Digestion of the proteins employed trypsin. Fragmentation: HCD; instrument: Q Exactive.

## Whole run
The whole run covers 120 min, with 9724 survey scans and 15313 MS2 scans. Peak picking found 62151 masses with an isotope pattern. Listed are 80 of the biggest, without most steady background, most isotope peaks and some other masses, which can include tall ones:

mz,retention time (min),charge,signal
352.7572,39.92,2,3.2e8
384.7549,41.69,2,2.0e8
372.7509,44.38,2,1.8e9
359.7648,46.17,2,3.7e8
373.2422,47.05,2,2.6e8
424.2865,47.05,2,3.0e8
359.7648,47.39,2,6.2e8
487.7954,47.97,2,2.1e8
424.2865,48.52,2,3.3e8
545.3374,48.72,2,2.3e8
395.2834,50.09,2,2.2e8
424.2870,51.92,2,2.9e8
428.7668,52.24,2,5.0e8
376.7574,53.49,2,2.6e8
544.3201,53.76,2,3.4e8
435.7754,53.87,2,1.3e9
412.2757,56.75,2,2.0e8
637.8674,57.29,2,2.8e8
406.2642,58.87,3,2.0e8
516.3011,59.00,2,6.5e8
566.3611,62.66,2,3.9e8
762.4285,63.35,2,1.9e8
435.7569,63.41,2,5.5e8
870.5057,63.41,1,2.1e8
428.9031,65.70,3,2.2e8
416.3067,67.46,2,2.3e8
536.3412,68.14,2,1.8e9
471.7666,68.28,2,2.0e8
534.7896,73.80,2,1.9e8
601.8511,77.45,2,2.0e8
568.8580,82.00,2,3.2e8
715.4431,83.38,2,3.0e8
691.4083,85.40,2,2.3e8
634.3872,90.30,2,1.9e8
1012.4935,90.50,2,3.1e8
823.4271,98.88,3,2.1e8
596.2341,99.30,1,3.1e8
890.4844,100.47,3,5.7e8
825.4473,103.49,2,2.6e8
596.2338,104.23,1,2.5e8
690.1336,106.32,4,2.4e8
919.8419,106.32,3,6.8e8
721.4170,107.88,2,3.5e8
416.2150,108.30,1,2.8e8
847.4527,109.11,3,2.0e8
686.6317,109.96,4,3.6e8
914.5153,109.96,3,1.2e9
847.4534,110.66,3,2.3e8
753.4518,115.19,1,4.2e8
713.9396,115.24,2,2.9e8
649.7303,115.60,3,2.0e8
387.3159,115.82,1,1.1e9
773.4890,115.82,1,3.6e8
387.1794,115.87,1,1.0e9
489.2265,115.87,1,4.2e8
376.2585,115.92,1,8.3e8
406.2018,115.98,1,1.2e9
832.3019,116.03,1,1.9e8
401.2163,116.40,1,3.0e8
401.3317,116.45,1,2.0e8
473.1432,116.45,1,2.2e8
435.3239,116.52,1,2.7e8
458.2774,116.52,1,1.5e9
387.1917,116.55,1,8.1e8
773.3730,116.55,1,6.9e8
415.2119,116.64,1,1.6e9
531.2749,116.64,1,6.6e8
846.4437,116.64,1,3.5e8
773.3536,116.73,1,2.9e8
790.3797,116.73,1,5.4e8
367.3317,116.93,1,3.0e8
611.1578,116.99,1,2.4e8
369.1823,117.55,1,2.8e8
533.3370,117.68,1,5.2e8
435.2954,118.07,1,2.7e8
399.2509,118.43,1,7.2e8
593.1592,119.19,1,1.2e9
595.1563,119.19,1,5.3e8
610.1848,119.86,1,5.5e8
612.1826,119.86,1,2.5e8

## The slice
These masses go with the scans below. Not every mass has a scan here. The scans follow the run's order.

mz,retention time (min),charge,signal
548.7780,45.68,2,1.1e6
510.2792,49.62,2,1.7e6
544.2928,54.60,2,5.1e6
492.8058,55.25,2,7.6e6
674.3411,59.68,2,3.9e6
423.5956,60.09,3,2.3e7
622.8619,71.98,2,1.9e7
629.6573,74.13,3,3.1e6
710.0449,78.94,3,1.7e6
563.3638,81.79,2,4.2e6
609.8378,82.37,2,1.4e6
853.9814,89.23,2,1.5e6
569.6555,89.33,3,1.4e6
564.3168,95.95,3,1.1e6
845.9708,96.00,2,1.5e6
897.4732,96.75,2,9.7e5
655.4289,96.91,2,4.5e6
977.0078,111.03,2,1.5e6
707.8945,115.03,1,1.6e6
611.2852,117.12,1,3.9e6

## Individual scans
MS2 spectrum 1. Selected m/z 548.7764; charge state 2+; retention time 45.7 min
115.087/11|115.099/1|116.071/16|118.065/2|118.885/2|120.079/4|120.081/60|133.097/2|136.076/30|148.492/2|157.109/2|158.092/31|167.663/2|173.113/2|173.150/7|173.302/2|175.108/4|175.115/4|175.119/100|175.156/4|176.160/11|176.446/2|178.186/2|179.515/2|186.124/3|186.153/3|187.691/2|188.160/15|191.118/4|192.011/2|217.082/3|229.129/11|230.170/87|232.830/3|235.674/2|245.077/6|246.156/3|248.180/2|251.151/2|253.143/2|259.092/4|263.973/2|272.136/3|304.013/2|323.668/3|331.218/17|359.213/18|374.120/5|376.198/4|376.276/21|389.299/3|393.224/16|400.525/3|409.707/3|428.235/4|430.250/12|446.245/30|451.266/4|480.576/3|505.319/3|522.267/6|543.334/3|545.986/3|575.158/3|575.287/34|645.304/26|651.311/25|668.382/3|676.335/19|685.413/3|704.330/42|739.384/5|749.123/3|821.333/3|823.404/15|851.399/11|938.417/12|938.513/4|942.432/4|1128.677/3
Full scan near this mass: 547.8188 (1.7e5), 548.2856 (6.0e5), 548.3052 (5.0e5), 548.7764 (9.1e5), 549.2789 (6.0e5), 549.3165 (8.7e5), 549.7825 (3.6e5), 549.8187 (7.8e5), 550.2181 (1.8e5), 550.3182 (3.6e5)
First choice: [TMT6plex]-TDEEFAR
Confidence in the match: high
Explained peaks: 120.08 immonium F, 157.11 y1-H2O, 158.09 y1-NH3, 175.12 y1, 217.08 DE-CO internal, 229.13 y2-NH3, 230.17 intact tag, 245.08 DE internal, 246.16 y2, 259.09 EE internal, 331.22 b1, 374.12 DEE internal, 376.20 y3-NH3, 393.22 y3, 428.24 b2-H2O, 446.25 b2, 522.27 y4, 575.29 b3, 651.31 y5, 676.34 a4, 704.33 b4, 823.40 a5, 851.40 b5

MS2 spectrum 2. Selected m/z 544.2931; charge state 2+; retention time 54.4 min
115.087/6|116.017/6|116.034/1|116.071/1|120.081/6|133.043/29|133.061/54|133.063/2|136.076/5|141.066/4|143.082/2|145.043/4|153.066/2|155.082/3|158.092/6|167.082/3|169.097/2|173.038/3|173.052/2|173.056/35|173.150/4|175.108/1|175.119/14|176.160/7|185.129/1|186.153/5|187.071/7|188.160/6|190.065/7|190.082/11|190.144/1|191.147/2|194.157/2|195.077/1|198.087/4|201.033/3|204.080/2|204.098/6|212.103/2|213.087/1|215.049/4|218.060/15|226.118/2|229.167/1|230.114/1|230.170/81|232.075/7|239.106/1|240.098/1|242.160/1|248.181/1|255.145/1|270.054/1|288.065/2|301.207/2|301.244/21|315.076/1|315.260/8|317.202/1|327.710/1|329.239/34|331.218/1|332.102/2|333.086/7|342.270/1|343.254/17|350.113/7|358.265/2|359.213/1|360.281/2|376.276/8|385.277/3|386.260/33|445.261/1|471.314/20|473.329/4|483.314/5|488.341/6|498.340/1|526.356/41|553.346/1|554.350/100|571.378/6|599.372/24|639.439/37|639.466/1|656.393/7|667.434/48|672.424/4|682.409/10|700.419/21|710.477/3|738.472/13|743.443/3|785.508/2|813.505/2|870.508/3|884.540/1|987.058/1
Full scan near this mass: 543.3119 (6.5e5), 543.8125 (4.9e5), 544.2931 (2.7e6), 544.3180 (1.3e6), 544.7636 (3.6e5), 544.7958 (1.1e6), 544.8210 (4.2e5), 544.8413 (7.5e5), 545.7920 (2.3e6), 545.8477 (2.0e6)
First choice: [TMT6plex]-VGPALAC[Carbamidomethyl]GN
Confidence in the match: high
Explained peaks: 116.03 y1-NH3, 133.04 immonium C(cam), 133.06 y1, 155.08 GP internal, 169.10 PA internal, 173.06 y2-NH3, 185.13 AL internal, 190.07 C[Carbamidomethyl]G-CO internal, 190.08 y2, 204.08 AC[Carbamidomethyl]-CO internal, 218.06 C[Carbamidomethyl]G internal, 226.12 GPA internal, 230.17 intact tag, 232.08 AC[Carbamidomethyl] internal, 301.24 a1, 329.24 b1, 332.10 y3-H2O, 333.09 y3-NH3, 350.11 y3, 358.27 a2, 386.26 b2, 483.31 b3, 526.36 a4, 554.35 b4, 639.44 a5, 667.43 b5, 710.48 a6, 738.47 b6

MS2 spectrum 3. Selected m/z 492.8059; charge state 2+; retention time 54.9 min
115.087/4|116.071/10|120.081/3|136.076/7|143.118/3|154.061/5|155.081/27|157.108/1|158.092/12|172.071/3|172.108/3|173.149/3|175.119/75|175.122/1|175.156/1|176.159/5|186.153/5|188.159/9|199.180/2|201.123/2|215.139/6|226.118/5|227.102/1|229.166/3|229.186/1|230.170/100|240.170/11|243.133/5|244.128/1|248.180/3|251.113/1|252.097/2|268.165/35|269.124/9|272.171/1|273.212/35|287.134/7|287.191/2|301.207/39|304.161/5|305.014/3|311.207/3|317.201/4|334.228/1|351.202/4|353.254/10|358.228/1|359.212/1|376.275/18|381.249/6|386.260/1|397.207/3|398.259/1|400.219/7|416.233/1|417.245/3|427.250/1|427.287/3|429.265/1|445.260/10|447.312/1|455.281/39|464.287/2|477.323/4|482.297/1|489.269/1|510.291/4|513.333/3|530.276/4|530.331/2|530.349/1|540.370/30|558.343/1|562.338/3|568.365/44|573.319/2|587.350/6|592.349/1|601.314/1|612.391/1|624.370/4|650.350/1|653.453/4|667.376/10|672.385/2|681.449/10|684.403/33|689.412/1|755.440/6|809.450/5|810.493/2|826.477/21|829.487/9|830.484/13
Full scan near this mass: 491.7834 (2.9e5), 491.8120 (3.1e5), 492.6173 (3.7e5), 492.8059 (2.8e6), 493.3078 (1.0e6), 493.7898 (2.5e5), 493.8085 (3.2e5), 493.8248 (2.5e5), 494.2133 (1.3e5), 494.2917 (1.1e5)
First choice: [TMT6plex]-APGILER
Confidence in the match: fairly high
Explained peaks: 155.08 PG internal, 157.11 y1-H2O, 158.09 y1-NH3, 175.12 y1, 215.14 LE-CO internal, 230.17 intact tag, 243.13 LE internal, 268.17 PGI internal, 273.21 a1, 287.13 y2-NH3, 301.21 b1, 304.16 y2, 381.25 PGIL internal, 398.26 b2, 400.22 y3-NH3, 417.25 y3, 427.29 a3, 455.28 b3, 510.29 PGILE internal, 530.33 y4, 540.37 a4, 568.37 b4, 587.35 y5, 653.45 a5, 667.38 y6-NH3, 681.45 b5, 684.40 y6, 810.49 b6

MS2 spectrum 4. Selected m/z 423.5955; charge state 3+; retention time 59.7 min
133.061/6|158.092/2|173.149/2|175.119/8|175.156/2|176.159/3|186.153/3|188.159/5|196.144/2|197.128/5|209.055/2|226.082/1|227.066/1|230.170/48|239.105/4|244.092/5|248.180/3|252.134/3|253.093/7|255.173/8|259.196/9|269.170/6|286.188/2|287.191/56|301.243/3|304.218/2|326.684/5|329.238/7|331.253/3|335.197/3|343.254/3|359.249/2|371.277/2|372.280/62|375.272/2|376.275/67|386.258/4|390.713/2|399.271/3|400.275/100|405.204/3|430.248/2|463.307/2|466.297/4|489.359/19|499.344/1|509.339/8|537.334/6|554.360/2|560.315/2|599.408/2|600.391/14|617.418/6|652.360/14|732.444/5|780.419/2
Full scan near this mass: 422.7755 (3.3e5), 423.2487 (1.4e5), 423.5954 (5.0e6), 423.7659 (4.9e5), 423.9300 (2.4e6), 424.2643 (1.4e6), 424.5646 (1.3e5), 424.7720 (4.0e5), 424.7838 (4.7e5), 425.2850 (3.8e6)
First choice: [TMT6plex]-GLHDAGLK[TMT6plex]
Confidence in the match: high
Explained peaks: 230.17 intact tag, 244.09 DAG internal, 253.09 HD internal, 259.20 a1, 269.17 b3^2, 287.19 b1, 326.68 b4^2, 359.25 y1-NH3, 372.28 a2, 376.28 y1, 390.71 b6^2, 400.28 b2, 489.36 y2, 509.34 a3, 537.33 b3, 599.41 y4-H2O, 600.39 y4-NH3, 617.42 y4, 652.36 b4, 732.44 y5, 780.42 b6

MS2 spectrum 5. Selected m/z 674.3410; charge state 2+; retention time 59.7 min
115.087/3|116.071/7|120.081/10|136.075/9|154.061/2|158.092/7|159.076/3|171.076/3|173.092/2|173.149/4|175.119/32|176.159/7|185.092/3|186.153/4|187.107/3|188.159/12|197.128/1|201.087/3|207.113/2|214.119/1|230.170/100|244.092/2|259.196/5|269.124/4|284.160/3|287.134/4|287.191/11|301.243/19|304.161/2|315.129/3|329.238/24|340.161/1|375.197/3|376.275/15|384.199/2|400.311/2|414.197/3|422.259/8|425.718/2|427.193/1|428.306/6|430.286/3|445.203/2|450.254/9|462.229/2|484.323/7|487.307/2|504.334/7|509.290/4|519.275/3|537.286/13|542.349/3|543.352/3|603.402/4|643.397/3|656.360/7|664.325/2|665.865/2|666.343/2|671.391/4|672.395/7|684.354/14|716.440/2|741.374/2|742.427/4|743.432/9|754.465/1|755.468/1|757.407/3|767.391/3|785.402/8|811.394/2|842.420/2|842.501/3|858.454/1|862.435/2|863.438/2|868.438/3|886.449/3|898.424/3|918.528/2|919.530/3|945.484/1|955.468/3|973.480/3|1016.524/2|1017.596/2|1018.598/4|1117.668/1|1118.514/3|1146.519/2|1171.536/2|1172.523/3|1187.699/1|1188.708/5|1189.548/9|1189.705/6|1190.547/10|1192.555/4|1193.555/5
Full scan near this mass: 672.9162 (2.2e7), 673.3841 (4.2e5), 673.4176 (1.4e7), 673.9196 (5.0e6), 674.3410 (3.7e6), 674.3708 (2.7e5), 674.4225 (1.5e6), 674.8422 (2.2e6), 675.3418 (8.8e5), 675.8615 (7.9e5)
First choice: [TMT6plex]-GYSFTTSAER
Confidence in the match: high
Explained peaks: 120.08 immonium F, 136.08 immonium Y, 158.09 y1-NH3, 175.12 y1, 230.17 intact tag, 259.20 a1, 287.13 y2-NH3, 287.19 b1, 304.16 y2, 375.20 y3, 422.26 a2, 445.20 y4-NH3, 450.25 b2, 462.23 y4, 509.29 a3, 519.28 b3-H2O, 537.29 b3, 656.36 a4, 664.33 y6, 666.34 b4-H2O, 684.35 b4, 757.41 a5, 767.39 b5-H2O, 785.40 b5, 811.39 y7, 858.45 a6, 868.44 b6-H2O, 886.45 b6, 898.42 y8, 945.48 a7, 955.47 b7-H2O, 973.48 b7

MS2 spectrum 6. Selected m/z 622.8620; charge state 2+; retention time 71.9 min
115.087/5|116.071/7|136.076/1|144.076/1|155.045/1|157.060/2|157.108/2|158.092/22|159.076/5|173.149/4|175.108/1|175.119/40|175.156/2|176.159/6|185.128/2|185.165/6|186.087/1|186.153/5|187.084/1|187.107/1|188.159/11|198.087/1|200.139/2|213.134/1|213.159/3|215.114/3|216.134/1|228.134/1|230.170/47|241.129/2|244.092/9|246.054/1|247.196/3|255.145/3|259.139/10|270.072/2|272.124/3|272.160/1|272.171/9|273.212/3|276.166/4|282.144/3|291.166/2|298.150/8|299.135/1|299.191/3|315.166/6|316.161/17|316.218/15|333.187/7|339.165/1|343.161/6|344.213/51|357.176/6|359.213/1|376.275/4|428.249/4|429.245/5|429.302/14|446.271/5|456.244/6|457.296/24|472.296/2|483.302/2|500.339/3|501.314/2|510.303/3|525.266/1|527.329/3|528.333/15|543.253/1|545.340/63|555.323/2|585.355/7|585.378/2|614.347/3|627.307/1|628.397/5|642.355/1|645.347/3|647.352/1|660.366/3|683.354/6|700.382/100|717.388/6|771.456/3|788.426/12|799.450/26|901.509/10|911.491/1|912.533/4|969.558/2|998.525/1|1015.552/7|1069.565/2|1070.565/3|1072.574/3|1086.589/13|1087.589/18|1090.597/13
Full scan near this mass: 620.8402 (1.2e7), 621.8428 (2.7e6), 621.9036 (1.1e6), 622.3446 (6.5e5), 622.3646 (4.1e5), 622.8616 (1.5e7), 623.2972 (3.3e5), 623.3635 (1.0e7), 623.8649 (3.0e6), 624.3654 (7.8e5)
First choice: [TMT6plex]-NLAGDVIGTR
Confidence in the match: high
Explained peaks: 157.11 y1-H2O, 158.09 y1-NH3, 159.08 GT internal, 175.12 y1, 185.13 LA internal, 185.17 VI-CO internal, 213.16 VI internal, 230.17 intact tag, 244.09 AGD internal, 259.14 y2-NH3, 272.12 GDV internal, 272.16 IGT internal, 276.17 y2, 316.16 y3-NH3, 316.22 a1, 333.19 y3, 343.16 AGDV internal, 344.21 b1, 357.18 LAGD internal, 429.25 y4-NH3, 429.30 a2, 446.27 y4, 457.30 b2, 500.34 a3, 527.33 y5-H2O, 528.33 b3, 545.34 y5, 585.36 b4, 614.35 parent-NH3^2, 642.36 y6-H2O, 660.37 y6, 683.35 b5-NH3, 700.38 b5, 717.39 y7, 771.46 a6, 788.43 y8, 799.45 b6, 901.51 y9, 912.53 b7, 969.56 b8

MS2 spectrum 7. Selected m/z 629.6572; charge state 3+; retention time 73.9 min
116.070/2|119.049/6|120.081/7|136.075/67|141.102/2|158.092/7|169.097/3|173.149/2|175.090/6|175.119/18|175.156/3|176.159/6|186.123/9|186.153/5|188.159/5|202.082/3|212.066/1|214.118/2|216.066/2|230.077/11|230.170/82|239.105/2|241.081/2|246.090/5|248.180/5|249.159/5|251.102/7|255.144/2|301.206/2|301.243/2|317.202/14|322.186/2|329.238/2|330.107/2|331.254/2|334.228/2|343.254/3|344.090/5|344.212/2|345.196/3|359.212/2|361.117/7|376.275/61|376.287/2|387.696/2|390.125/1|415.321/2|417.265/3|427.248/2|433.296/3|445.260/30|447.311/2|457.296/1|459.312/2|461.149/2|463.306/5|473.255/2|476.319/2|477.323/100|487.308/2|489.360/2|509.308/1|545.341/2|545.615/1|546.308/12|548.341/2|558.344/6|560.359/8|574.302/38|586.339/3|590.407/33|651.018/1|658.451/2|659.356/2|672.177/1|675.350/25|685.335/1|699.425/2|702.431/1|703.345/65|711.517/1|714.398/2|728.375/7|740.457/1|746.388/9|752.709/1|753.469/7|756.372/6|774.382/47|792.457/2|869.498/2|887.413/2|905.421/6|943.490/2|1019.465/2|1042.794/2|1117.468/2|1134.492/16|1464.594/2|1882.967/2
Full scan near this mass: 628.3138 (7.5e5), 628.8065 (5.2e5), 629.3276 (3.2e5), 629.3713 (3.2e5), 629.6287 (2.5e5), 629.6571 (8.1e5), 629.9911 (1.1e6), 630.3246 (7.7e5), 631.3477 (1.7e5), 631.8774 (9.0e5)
First choice: unassigned

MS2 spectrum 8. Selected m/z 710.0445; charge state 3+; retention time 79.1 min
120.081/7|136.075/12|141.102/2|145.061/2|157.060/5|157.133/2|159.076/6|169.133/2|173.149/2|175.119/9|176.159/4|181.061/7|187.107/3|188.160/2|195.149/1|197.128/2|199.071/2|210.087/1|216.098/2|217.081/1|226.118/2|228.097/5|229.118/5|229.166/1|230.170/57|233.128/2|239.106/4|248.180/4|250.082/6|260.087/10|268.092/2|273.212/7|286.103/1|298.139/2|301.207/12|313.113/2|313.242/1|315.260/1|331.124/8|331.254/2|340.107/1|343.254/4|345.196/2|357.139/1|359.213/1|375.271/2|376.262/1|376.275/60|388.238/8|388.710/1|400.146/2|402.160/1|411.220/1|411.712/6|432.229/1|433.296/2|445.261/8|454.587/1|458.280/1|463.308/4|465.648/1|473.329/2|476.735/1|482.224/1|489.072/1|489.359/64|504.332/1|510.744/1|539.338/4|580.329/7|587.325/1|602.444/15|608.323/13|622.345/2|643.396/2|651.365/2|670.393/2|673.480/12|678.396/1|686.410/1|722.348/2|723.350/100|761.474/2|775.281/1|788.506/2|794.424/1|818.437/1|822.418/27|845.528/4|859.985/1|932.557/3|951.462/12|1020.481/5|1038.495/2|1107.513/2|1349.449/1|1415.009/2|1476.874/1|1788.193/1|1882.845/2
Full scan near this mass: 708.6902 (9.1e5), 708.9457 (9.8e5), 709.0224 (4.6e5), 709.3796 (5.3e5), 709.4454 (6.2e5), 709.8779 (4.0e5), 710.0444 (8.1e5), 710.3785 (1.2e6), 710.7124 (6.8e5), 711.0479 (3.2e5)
First choice: [TMT6plex]-ASGYDVESSASGDAILK[TMT6plex]
Confidence in the match: high
Explained peaks: 136.08 immonium Y, 145.06 SG internal, 159.08 SA internal, 199.07 ES-H2O internal, 216.10 ASG internal, 217.08 ES internal, 229.12 VE internal, 230.17 intact tag, 260.09 SGD internal, 273.21 a1, 301.21 b1, 331.12 ASGD internal, 376.28 y1, 388.24 b2, 445.26 b3, 489.36 y2, 580.33 y10-H2O^2, 602.44 y3, 608.32 b4, 673.48 y4, 723.35 b5, 788.51 y5, 794.42 a6, 822.42 b6, 845.53 y6, 932.56 y7, 951.46 b7, 1020.48 b8-H2O, 1038.50 b8, 1107.51 b9-H2O

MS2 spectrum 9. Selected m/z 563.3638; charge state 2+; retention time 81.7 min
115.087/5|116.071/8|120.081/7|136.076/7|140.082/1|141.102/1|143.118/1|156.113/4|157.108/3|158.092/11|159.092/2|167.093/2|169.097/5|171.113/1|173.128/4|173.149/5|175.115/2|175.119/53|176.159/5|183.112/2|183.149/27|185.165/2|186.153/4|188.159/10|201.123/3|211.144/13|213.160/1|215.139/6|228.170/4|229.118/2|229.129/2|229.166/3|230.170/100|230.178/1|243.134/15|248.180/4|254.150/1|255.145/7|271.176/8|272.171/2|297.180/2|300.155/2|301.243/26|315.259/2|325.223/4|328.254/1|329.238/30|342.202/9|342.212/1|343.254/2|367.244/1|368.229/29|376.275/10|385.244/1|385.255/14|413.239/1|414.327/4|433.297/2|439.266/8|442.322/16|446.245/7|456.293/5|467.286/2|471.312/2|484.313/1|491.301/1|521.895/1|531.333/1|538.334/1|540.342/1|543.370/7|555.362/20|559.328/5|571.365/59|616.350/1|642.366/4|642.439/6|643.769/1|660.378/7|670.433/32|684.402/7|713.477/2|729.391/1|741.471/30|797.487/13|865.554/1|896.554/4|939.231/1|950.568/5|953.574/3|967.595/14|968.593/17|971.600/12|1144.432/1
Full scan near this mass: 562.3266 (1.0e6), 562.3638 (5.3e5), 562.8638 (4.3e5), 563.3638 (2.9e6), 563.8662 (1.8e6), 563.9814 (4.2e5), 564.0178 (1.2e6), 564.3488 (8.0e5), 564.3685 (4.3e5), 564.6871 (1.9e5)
First choice: [TMT6plex]-VIEVAPIR
Confidence in the match: high
Explained peaks: 141.10 AP-CO internal, 143.12 VA-CO internal, 157.11 y1-H2O, 158.09 y1-NH3, 169.10 AP internal, 171.11 VA internal, 175.12 y1, 183.15 PI-CO internal, 201.12 EV-CO internal, 211.14 PI internal, 215.14 IE-CO internal, 229.12 EV internal, 230.17 intact tag, 243.13 IE internal, 271.18 y2-NH3, 300.16 EVA internal, 301.24 a1, 329.24 b1, 342.20 IEV internal, 367.24 y3-H2O, 368.23 y3-NH3, 385.26 y3, 413.24 IEVA internal, 414.33 a2, 439.27 y4-NH3, 442.32 b2, 456.29 y4, 538.33 y5-NH3, 543.37 a3, 555.36 y5, 571.37 b3, 642.44 a4, 670.43 b4, 684.40 y6, 713.48 a5, 741.47 b5, 797.49 y7

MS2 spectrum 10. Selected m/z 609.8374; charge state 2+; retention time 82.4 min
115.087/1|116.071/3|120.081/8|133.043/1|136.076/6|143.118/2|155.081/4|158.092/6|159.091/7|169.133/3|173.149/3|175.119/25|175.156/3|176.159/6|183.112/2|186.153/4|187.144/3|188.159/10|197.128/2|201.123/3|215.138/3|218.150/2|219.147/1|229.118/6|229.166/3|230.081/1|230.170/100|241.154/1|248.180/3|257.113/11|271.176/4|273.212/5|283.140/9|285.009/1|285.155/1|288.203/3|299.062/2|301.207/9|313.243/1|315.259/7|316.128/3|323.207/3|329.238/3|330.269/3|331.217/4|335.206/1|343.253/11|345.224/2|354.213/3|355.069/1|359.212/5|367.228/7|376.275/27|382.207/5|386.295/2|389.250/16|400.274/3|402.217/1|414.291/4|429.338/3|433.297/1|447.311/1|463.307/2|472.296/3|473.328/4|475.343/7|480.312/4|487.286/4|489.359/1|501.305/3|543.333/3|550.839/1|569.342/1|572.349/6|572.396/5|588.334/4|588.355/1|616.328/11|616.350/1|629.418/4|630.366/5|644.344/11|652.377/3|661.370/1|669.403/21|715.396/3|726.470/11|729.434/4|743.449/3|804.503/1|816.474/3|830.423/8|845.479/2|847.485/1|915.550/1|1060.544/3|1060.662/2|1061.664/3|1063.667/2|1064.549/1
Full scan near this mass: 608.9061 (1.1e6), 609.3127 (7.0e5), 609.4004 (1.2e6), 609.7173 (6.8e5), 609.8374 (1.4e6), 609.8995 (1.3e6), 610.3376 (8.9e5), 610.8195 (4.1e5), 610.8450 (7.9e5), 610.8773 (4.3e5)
First choice: [TMT6plex]-AWEVDTLR
Confidence in the match: fairly high
Explained peaks: 158.09 y1-NH3, 159.09 immonium W, 175.12 y1, 230.17 intact tag, 271.18 y2-NH3, 273.21 a1, 288.20 y2, 301.21 b1, 389.25 y3, 487.29 b2, 588.33 a3, 616.33 b3, 715.40 b4, 830.42 b5

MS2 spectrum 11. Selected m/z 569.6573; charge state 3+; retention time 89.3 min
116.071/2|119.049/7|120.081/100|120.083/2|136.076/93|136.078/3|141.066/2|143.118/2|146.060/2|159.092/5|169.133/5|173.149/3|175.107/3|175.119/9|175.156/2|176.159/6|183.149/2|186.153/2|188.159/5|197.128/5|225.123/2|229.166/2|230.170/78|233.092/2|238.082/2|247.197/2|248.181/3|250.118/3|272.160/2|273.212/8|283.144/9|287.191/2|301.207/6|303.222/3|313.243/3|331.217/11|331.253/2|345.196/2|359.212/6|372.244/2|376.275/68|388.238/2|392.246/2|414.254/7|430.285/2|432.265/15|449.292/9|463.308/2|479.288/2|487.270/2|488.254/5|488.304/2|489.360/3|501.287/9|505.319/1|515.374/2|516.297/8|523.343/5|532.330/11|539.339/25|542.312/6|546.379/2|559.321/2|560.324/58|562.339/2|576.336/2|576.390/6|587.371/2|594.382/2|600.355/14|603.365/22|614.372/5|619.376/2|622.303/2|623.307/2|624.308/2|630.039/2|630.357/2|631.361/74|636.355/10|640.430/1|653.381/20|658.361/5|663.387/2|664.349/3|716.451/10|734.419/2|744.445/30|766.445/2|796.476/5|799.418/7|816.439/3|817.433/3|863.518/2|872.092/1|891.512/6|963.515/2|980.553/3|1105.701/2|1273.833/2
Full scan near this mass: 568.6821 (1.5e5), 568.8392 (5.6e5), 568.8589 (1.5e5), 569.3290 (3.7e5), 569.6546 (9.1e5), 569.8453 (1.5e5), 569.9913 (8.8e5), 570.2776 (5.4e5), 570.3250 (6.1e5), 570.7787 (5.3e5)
First choice: [TMT6plex]-TTQALFYNYK[TMT6plex]
Confidence in the match: high
Explained peaks: 120.08 immonium F, 136.08 immonium Y, 230.17 intact tag, 303.22 a1, 331.22 b1, 376.28 y1, 414.25 b2-H2O, 432.27 b2, 532.33 a3, 539.34 y2, 542.31 b3-H2O, 560.32 b3, 603.37 a4, 631.36 b4, 636.36 y3-NH3, 653.38 y3, 716.45 a5, 744.45 b5, 799.42 y4-NH3, 816.44 y4, 863.52 a6, 891.51 b6, 963.52 y5

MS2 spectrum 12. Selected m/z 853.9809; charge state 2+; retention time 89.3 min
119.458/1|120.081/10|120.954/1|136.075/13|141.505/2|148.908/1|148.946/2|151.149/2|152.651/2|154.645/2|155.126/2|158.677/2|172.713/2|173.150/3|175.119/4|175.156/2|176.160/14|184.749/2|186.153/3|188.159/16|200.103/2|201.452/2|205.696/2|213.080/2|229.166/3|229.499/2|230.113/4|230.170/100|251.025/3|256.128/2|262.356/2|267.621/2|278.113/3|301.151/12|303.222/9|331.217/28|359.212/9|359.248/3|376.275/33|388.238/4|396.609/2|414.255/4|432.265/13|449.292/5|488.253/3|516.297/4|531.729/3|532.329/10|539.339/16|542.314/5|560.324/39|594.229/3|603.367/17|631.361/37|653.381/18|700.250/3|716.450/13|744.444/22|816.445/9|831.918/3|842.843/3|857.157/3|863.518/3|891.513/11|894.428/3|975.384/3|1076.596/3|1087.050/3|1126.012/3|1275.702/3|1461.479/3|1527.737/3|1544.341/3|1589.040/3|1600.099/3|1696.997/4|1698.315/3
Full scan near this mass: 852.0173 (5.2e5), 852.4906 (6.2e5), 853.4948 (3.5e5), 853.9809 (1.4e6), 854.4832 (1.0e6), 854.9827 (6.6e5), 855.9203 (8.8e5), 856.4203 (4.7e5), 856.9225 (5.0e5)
Same neutral mass as scan 11, in a different charge state and at about the same time. Shared peaks include that scan's b3, b4, b5, b6, y1, y2, y3 and y4.
First choice: [TMT6plex]-TTQALFYNYK[TMT6plex]
Confidence in the match: high
Explained peaks: 120.08 immonium F, 136.08 immonium Y, 200.10 QA internal, 230.11 TQ internal, 230.17 intact tag, 278.11 YN internal, 301.15 TQA internal, 303.22 a1, 331.22 b1, 359.25 y1-NH3, 376.28 y1, 414.26 b2-H2O, 432.27 b2, 532.33 a3, 539.34 y2, 542.31 b3-H2O, 560.32 b3, 603.37 a4, 631.36 b4, 653.38 y3, 716.45 a5, 744.44 b5, 816.45 y4, 863.52 a6, 891.51 b6, 1076.60 y6, 1275.70 y8

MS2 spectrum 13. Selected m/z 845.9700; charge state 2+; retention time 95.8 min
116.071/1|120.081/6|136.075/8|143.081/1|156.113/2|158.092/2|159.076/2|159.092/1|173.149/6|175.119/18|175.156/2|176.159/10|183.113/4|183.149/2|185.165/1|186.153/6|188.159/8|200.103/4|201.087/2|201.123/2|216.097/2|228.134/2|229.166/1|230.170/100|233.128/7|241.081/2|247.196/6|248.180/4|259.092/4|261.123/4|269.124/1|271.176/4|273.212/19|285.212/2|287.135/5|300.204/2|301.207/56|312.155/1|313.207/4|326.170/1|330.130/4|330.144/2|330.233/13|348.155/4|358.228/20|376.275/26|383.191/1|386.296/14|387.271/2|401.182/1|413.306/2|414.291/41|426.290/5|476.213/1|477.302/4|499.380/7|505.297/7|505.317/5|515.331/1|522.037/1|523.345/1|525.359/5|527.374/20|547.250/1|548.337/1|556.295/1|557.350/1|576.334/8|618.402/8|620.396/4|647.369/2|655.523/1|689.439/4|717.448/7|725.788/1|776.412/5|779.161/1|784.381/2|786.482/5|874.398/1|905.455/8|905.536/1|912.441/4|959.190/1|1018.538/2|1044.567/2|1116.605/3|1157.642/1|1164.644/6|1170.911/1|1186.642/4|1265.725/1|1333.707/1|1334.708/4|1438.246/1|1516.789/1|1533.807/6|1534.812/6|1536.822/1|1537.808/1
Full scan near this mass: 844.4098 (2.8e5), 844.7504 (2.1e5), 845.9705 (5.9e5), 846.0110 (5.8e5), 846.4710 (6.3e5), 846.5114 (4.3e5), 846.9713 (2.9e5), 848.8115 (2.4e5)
First choice: [TMT6plex]-QFAAEEISAQVLR
Confidence in the match: high
Explained peaks: 120.08 immonium F, 158.09 y1-NH3, 175.12 y1, 230.17 intact tag, 271.18 y2-NH3, 330.23 a1, 358.23 b1, 387.27 y3, 477.30 a2, 505.30 b2, 515.33 y4, 548.34 a3, 576.33 b3, 647.37 b4, 776.41 b5, 786.48 y7, 905.46 b6, 1018.54 b7, 1044.57 y9, 1186.64 y11, 1333.71 y12

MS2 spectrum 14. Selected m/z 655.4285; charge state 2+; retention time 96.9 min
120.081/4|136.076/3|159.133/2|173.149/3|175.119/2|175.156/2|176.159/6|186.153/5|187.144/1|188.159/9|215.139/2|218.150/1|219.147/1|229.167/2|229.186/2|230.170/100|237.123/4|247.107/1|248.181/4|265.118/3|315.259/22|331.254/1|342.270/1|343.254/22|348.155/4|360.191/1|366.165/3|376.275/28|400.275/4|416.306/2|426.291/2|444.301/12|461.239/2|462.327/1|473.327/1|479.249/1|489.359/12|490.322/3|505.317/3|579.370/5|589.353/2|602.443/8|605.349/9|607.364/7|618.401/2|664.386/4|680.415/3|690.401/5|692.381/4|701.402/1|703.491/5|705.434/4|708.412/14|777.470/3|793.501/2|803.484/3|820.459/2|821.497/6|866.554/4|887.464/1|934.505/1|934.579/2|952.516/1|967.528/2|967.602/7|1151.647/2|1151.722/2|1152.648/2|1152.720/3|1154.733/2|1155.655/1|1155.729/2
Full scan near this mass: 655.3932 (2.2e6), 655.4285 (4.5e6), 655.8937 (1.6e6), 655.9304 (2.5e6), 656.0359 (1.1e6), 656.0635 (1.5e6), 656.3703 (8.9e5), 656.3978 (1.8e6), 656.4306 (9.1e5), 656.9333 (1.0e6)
First choice: [TMT6plex]-ITYTLIK[TMT6plex]
Confidence in the match: high
Explained peaks: 136.08 immonium Y, 187.14 TL-CO internal, 215.14 TL internal, 230.17 intact tag, 237.12 TY-CO internal, 247.11 TY-H2O internal, 265.12 TY internal, 315.26 a1, 343.25 b1, 348.16 TYT-H2O internal, 366.17 TYT internal, 376.28 y1, 416.31 a2, 426.29 b2-H2O, 444.30 b2, 479.25 TYTL internal, 489.36 y2, 579.37 a3, 589.35 b3-H2O, 602.44 y3, 607.36 b3, 680.42 a4, 690.40 b4-H2O, 703.49 y4, 708.41 b4, 793.50 a5, 803.48 b5-H2O, 821.50 b5, 866.55 y5, 934.58 b6, 967.60 y6

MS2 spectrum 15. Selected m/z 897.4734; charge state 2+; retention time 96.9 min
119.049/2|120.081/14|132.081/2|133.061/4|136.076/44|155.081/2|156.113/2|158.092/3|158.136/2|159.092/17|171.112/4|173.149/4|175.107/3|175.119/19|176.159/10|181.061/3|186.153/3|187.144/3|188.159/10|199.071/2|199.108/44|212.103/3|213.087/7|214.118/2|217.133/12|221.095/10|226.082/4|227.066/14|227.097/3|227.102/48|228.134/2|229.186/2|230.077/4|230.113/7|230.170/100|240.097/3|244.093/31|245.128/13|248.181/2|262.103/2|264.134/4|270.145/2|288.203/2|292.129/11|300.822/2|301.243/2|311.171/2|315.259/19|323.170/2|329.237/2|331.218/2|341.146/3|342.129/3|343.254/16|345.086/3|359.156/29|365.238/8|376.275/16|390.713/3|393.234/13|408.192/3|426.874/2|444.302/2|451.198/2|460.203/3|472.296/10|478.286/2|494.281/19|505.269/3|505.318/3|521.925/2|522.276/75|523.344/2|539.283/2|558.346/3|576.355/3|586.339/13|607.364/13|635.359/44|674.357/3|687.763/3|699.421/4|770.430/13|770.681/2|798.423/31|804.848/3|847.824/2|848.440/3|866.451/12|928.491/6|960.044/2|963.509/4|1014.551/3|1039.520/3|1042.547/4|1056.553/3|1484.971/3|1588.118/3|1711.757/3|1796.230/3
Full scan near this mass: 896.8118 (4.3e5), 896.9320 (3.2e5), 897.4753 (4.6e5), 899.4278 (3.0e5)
First choice: [TMT6plex]-IENINDQYWTLR
Confidence in the match: fairly high
Explained peaks: 136.08 immonium Y, 158.09 y1-NH3, 159.09 immonium W, 175.12 y1, 230.17 intact tag, 288.20 y2, 315.26 a1, 343.25 b1, 444.30 a2, 472.30 b2, 558.35 a3, 586.34 b3, 699.42 b4, 848.44 y6-H2O, 866.45 y6, 928.49 b6, 1039.52 b7-NH3, 1056.55 b7

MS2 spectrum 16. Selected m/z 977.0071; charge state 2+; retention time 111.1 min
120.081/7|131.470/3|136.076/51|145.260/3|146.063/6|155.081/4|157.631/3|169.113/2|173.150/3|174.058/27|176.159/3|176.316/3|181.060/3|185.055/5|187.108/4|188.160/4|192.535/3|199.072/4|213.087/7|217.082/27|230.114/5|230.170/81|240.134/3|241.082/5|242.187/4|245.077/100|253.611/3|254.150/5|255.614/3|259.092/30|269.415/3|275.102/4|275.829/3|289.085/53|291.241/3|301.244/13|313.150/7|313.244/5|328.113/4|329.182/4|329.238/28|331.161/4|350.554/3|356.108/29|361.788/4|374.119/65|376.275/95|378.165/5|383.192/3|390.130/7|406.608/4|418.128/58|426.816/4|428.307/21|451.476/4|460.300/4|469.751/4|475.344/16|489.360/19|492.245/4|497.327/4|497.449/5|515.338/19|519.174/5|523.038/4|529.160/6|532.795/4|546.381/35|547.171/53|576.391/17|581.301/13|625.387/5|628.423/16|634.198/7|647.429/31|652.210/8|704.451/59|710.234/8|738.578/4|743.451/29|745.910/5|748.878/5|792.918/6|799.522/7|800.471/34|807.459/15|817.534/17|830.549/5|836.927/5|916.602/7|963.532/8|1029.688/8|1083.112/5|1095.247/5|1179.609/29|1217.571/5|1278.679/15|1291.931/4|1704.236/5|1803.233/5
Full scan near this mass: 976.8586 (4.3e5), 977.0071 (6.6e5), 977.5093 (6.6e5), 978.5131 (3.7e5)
First choice: [Acetyl]-MDEEYDVIVLGTGLK[TMT6plex]
Confidence in the match: high
Explained peaks: 136.08 immonium Y, 146.06 a1, 174.06 b1, 230.17 intact tag, 289.09 b2, 329.18 LGTG internal, 356.11 DEE-H2O internal, 374.12 DEE internal, 376.28 y1, 378.17 YDV internal, 390.13 a3, 418.13 b3, 489.36 y2, 519.17 a4, 529.16 b4-H2O, 546.38 y3, 547.17 b4, 647.43 y4, 704.45 y5, 710.23 b5, 799.52 y6-H2O, 817.53 y6, 916.60 y7, 1029.69 y8

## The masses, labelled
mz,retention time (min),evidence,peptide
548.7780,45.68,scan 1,[TMT6plex]-TDEEFAR
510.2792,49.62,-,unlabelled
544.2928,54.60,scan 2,[TMT6plex]-VGPALAC[Carbamidomethyl]GN
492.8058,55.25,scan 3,[TMT6plex]-APGILER
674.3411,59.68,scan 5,[TMT6plex]-GYSFTTSAER
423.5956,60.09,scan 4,[TMT6plex]-GLHDAGLK[TMT6plex]
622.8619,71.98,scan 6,[TMT6plex]-NLAGDVIGTR
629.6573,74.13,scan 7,unlabelled
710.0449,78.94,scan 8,[TMT6plex]-ASGYDVESSASGDAILK[TMT6plex]
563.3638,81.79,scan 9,[TMT6plex]-VIEVAPIR
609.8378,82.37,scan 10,[TMT6plex]-AWEVDTLR
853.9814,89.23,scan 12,[TMT6plex]-TTQALFYNYK[TMT6plex]
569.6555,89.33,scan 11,[TMT6plex]-TTQALFYNYK[TMT6plex]
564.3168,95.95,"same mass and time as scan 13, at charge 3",[TMT6plex]-QFAAEEISAQVLR
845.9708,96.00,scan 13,[TMT6plex]-QFAAEEISAQVLR
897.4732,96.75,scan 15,[TMT6plex]-IENINDQYWTLR
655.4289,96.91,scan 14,[TMT6plex]-ITYTLIK[TMT6plex]
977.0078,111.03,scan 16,[Acetyl]-MDEEYDVIVLGTGLK[TMT6plex]
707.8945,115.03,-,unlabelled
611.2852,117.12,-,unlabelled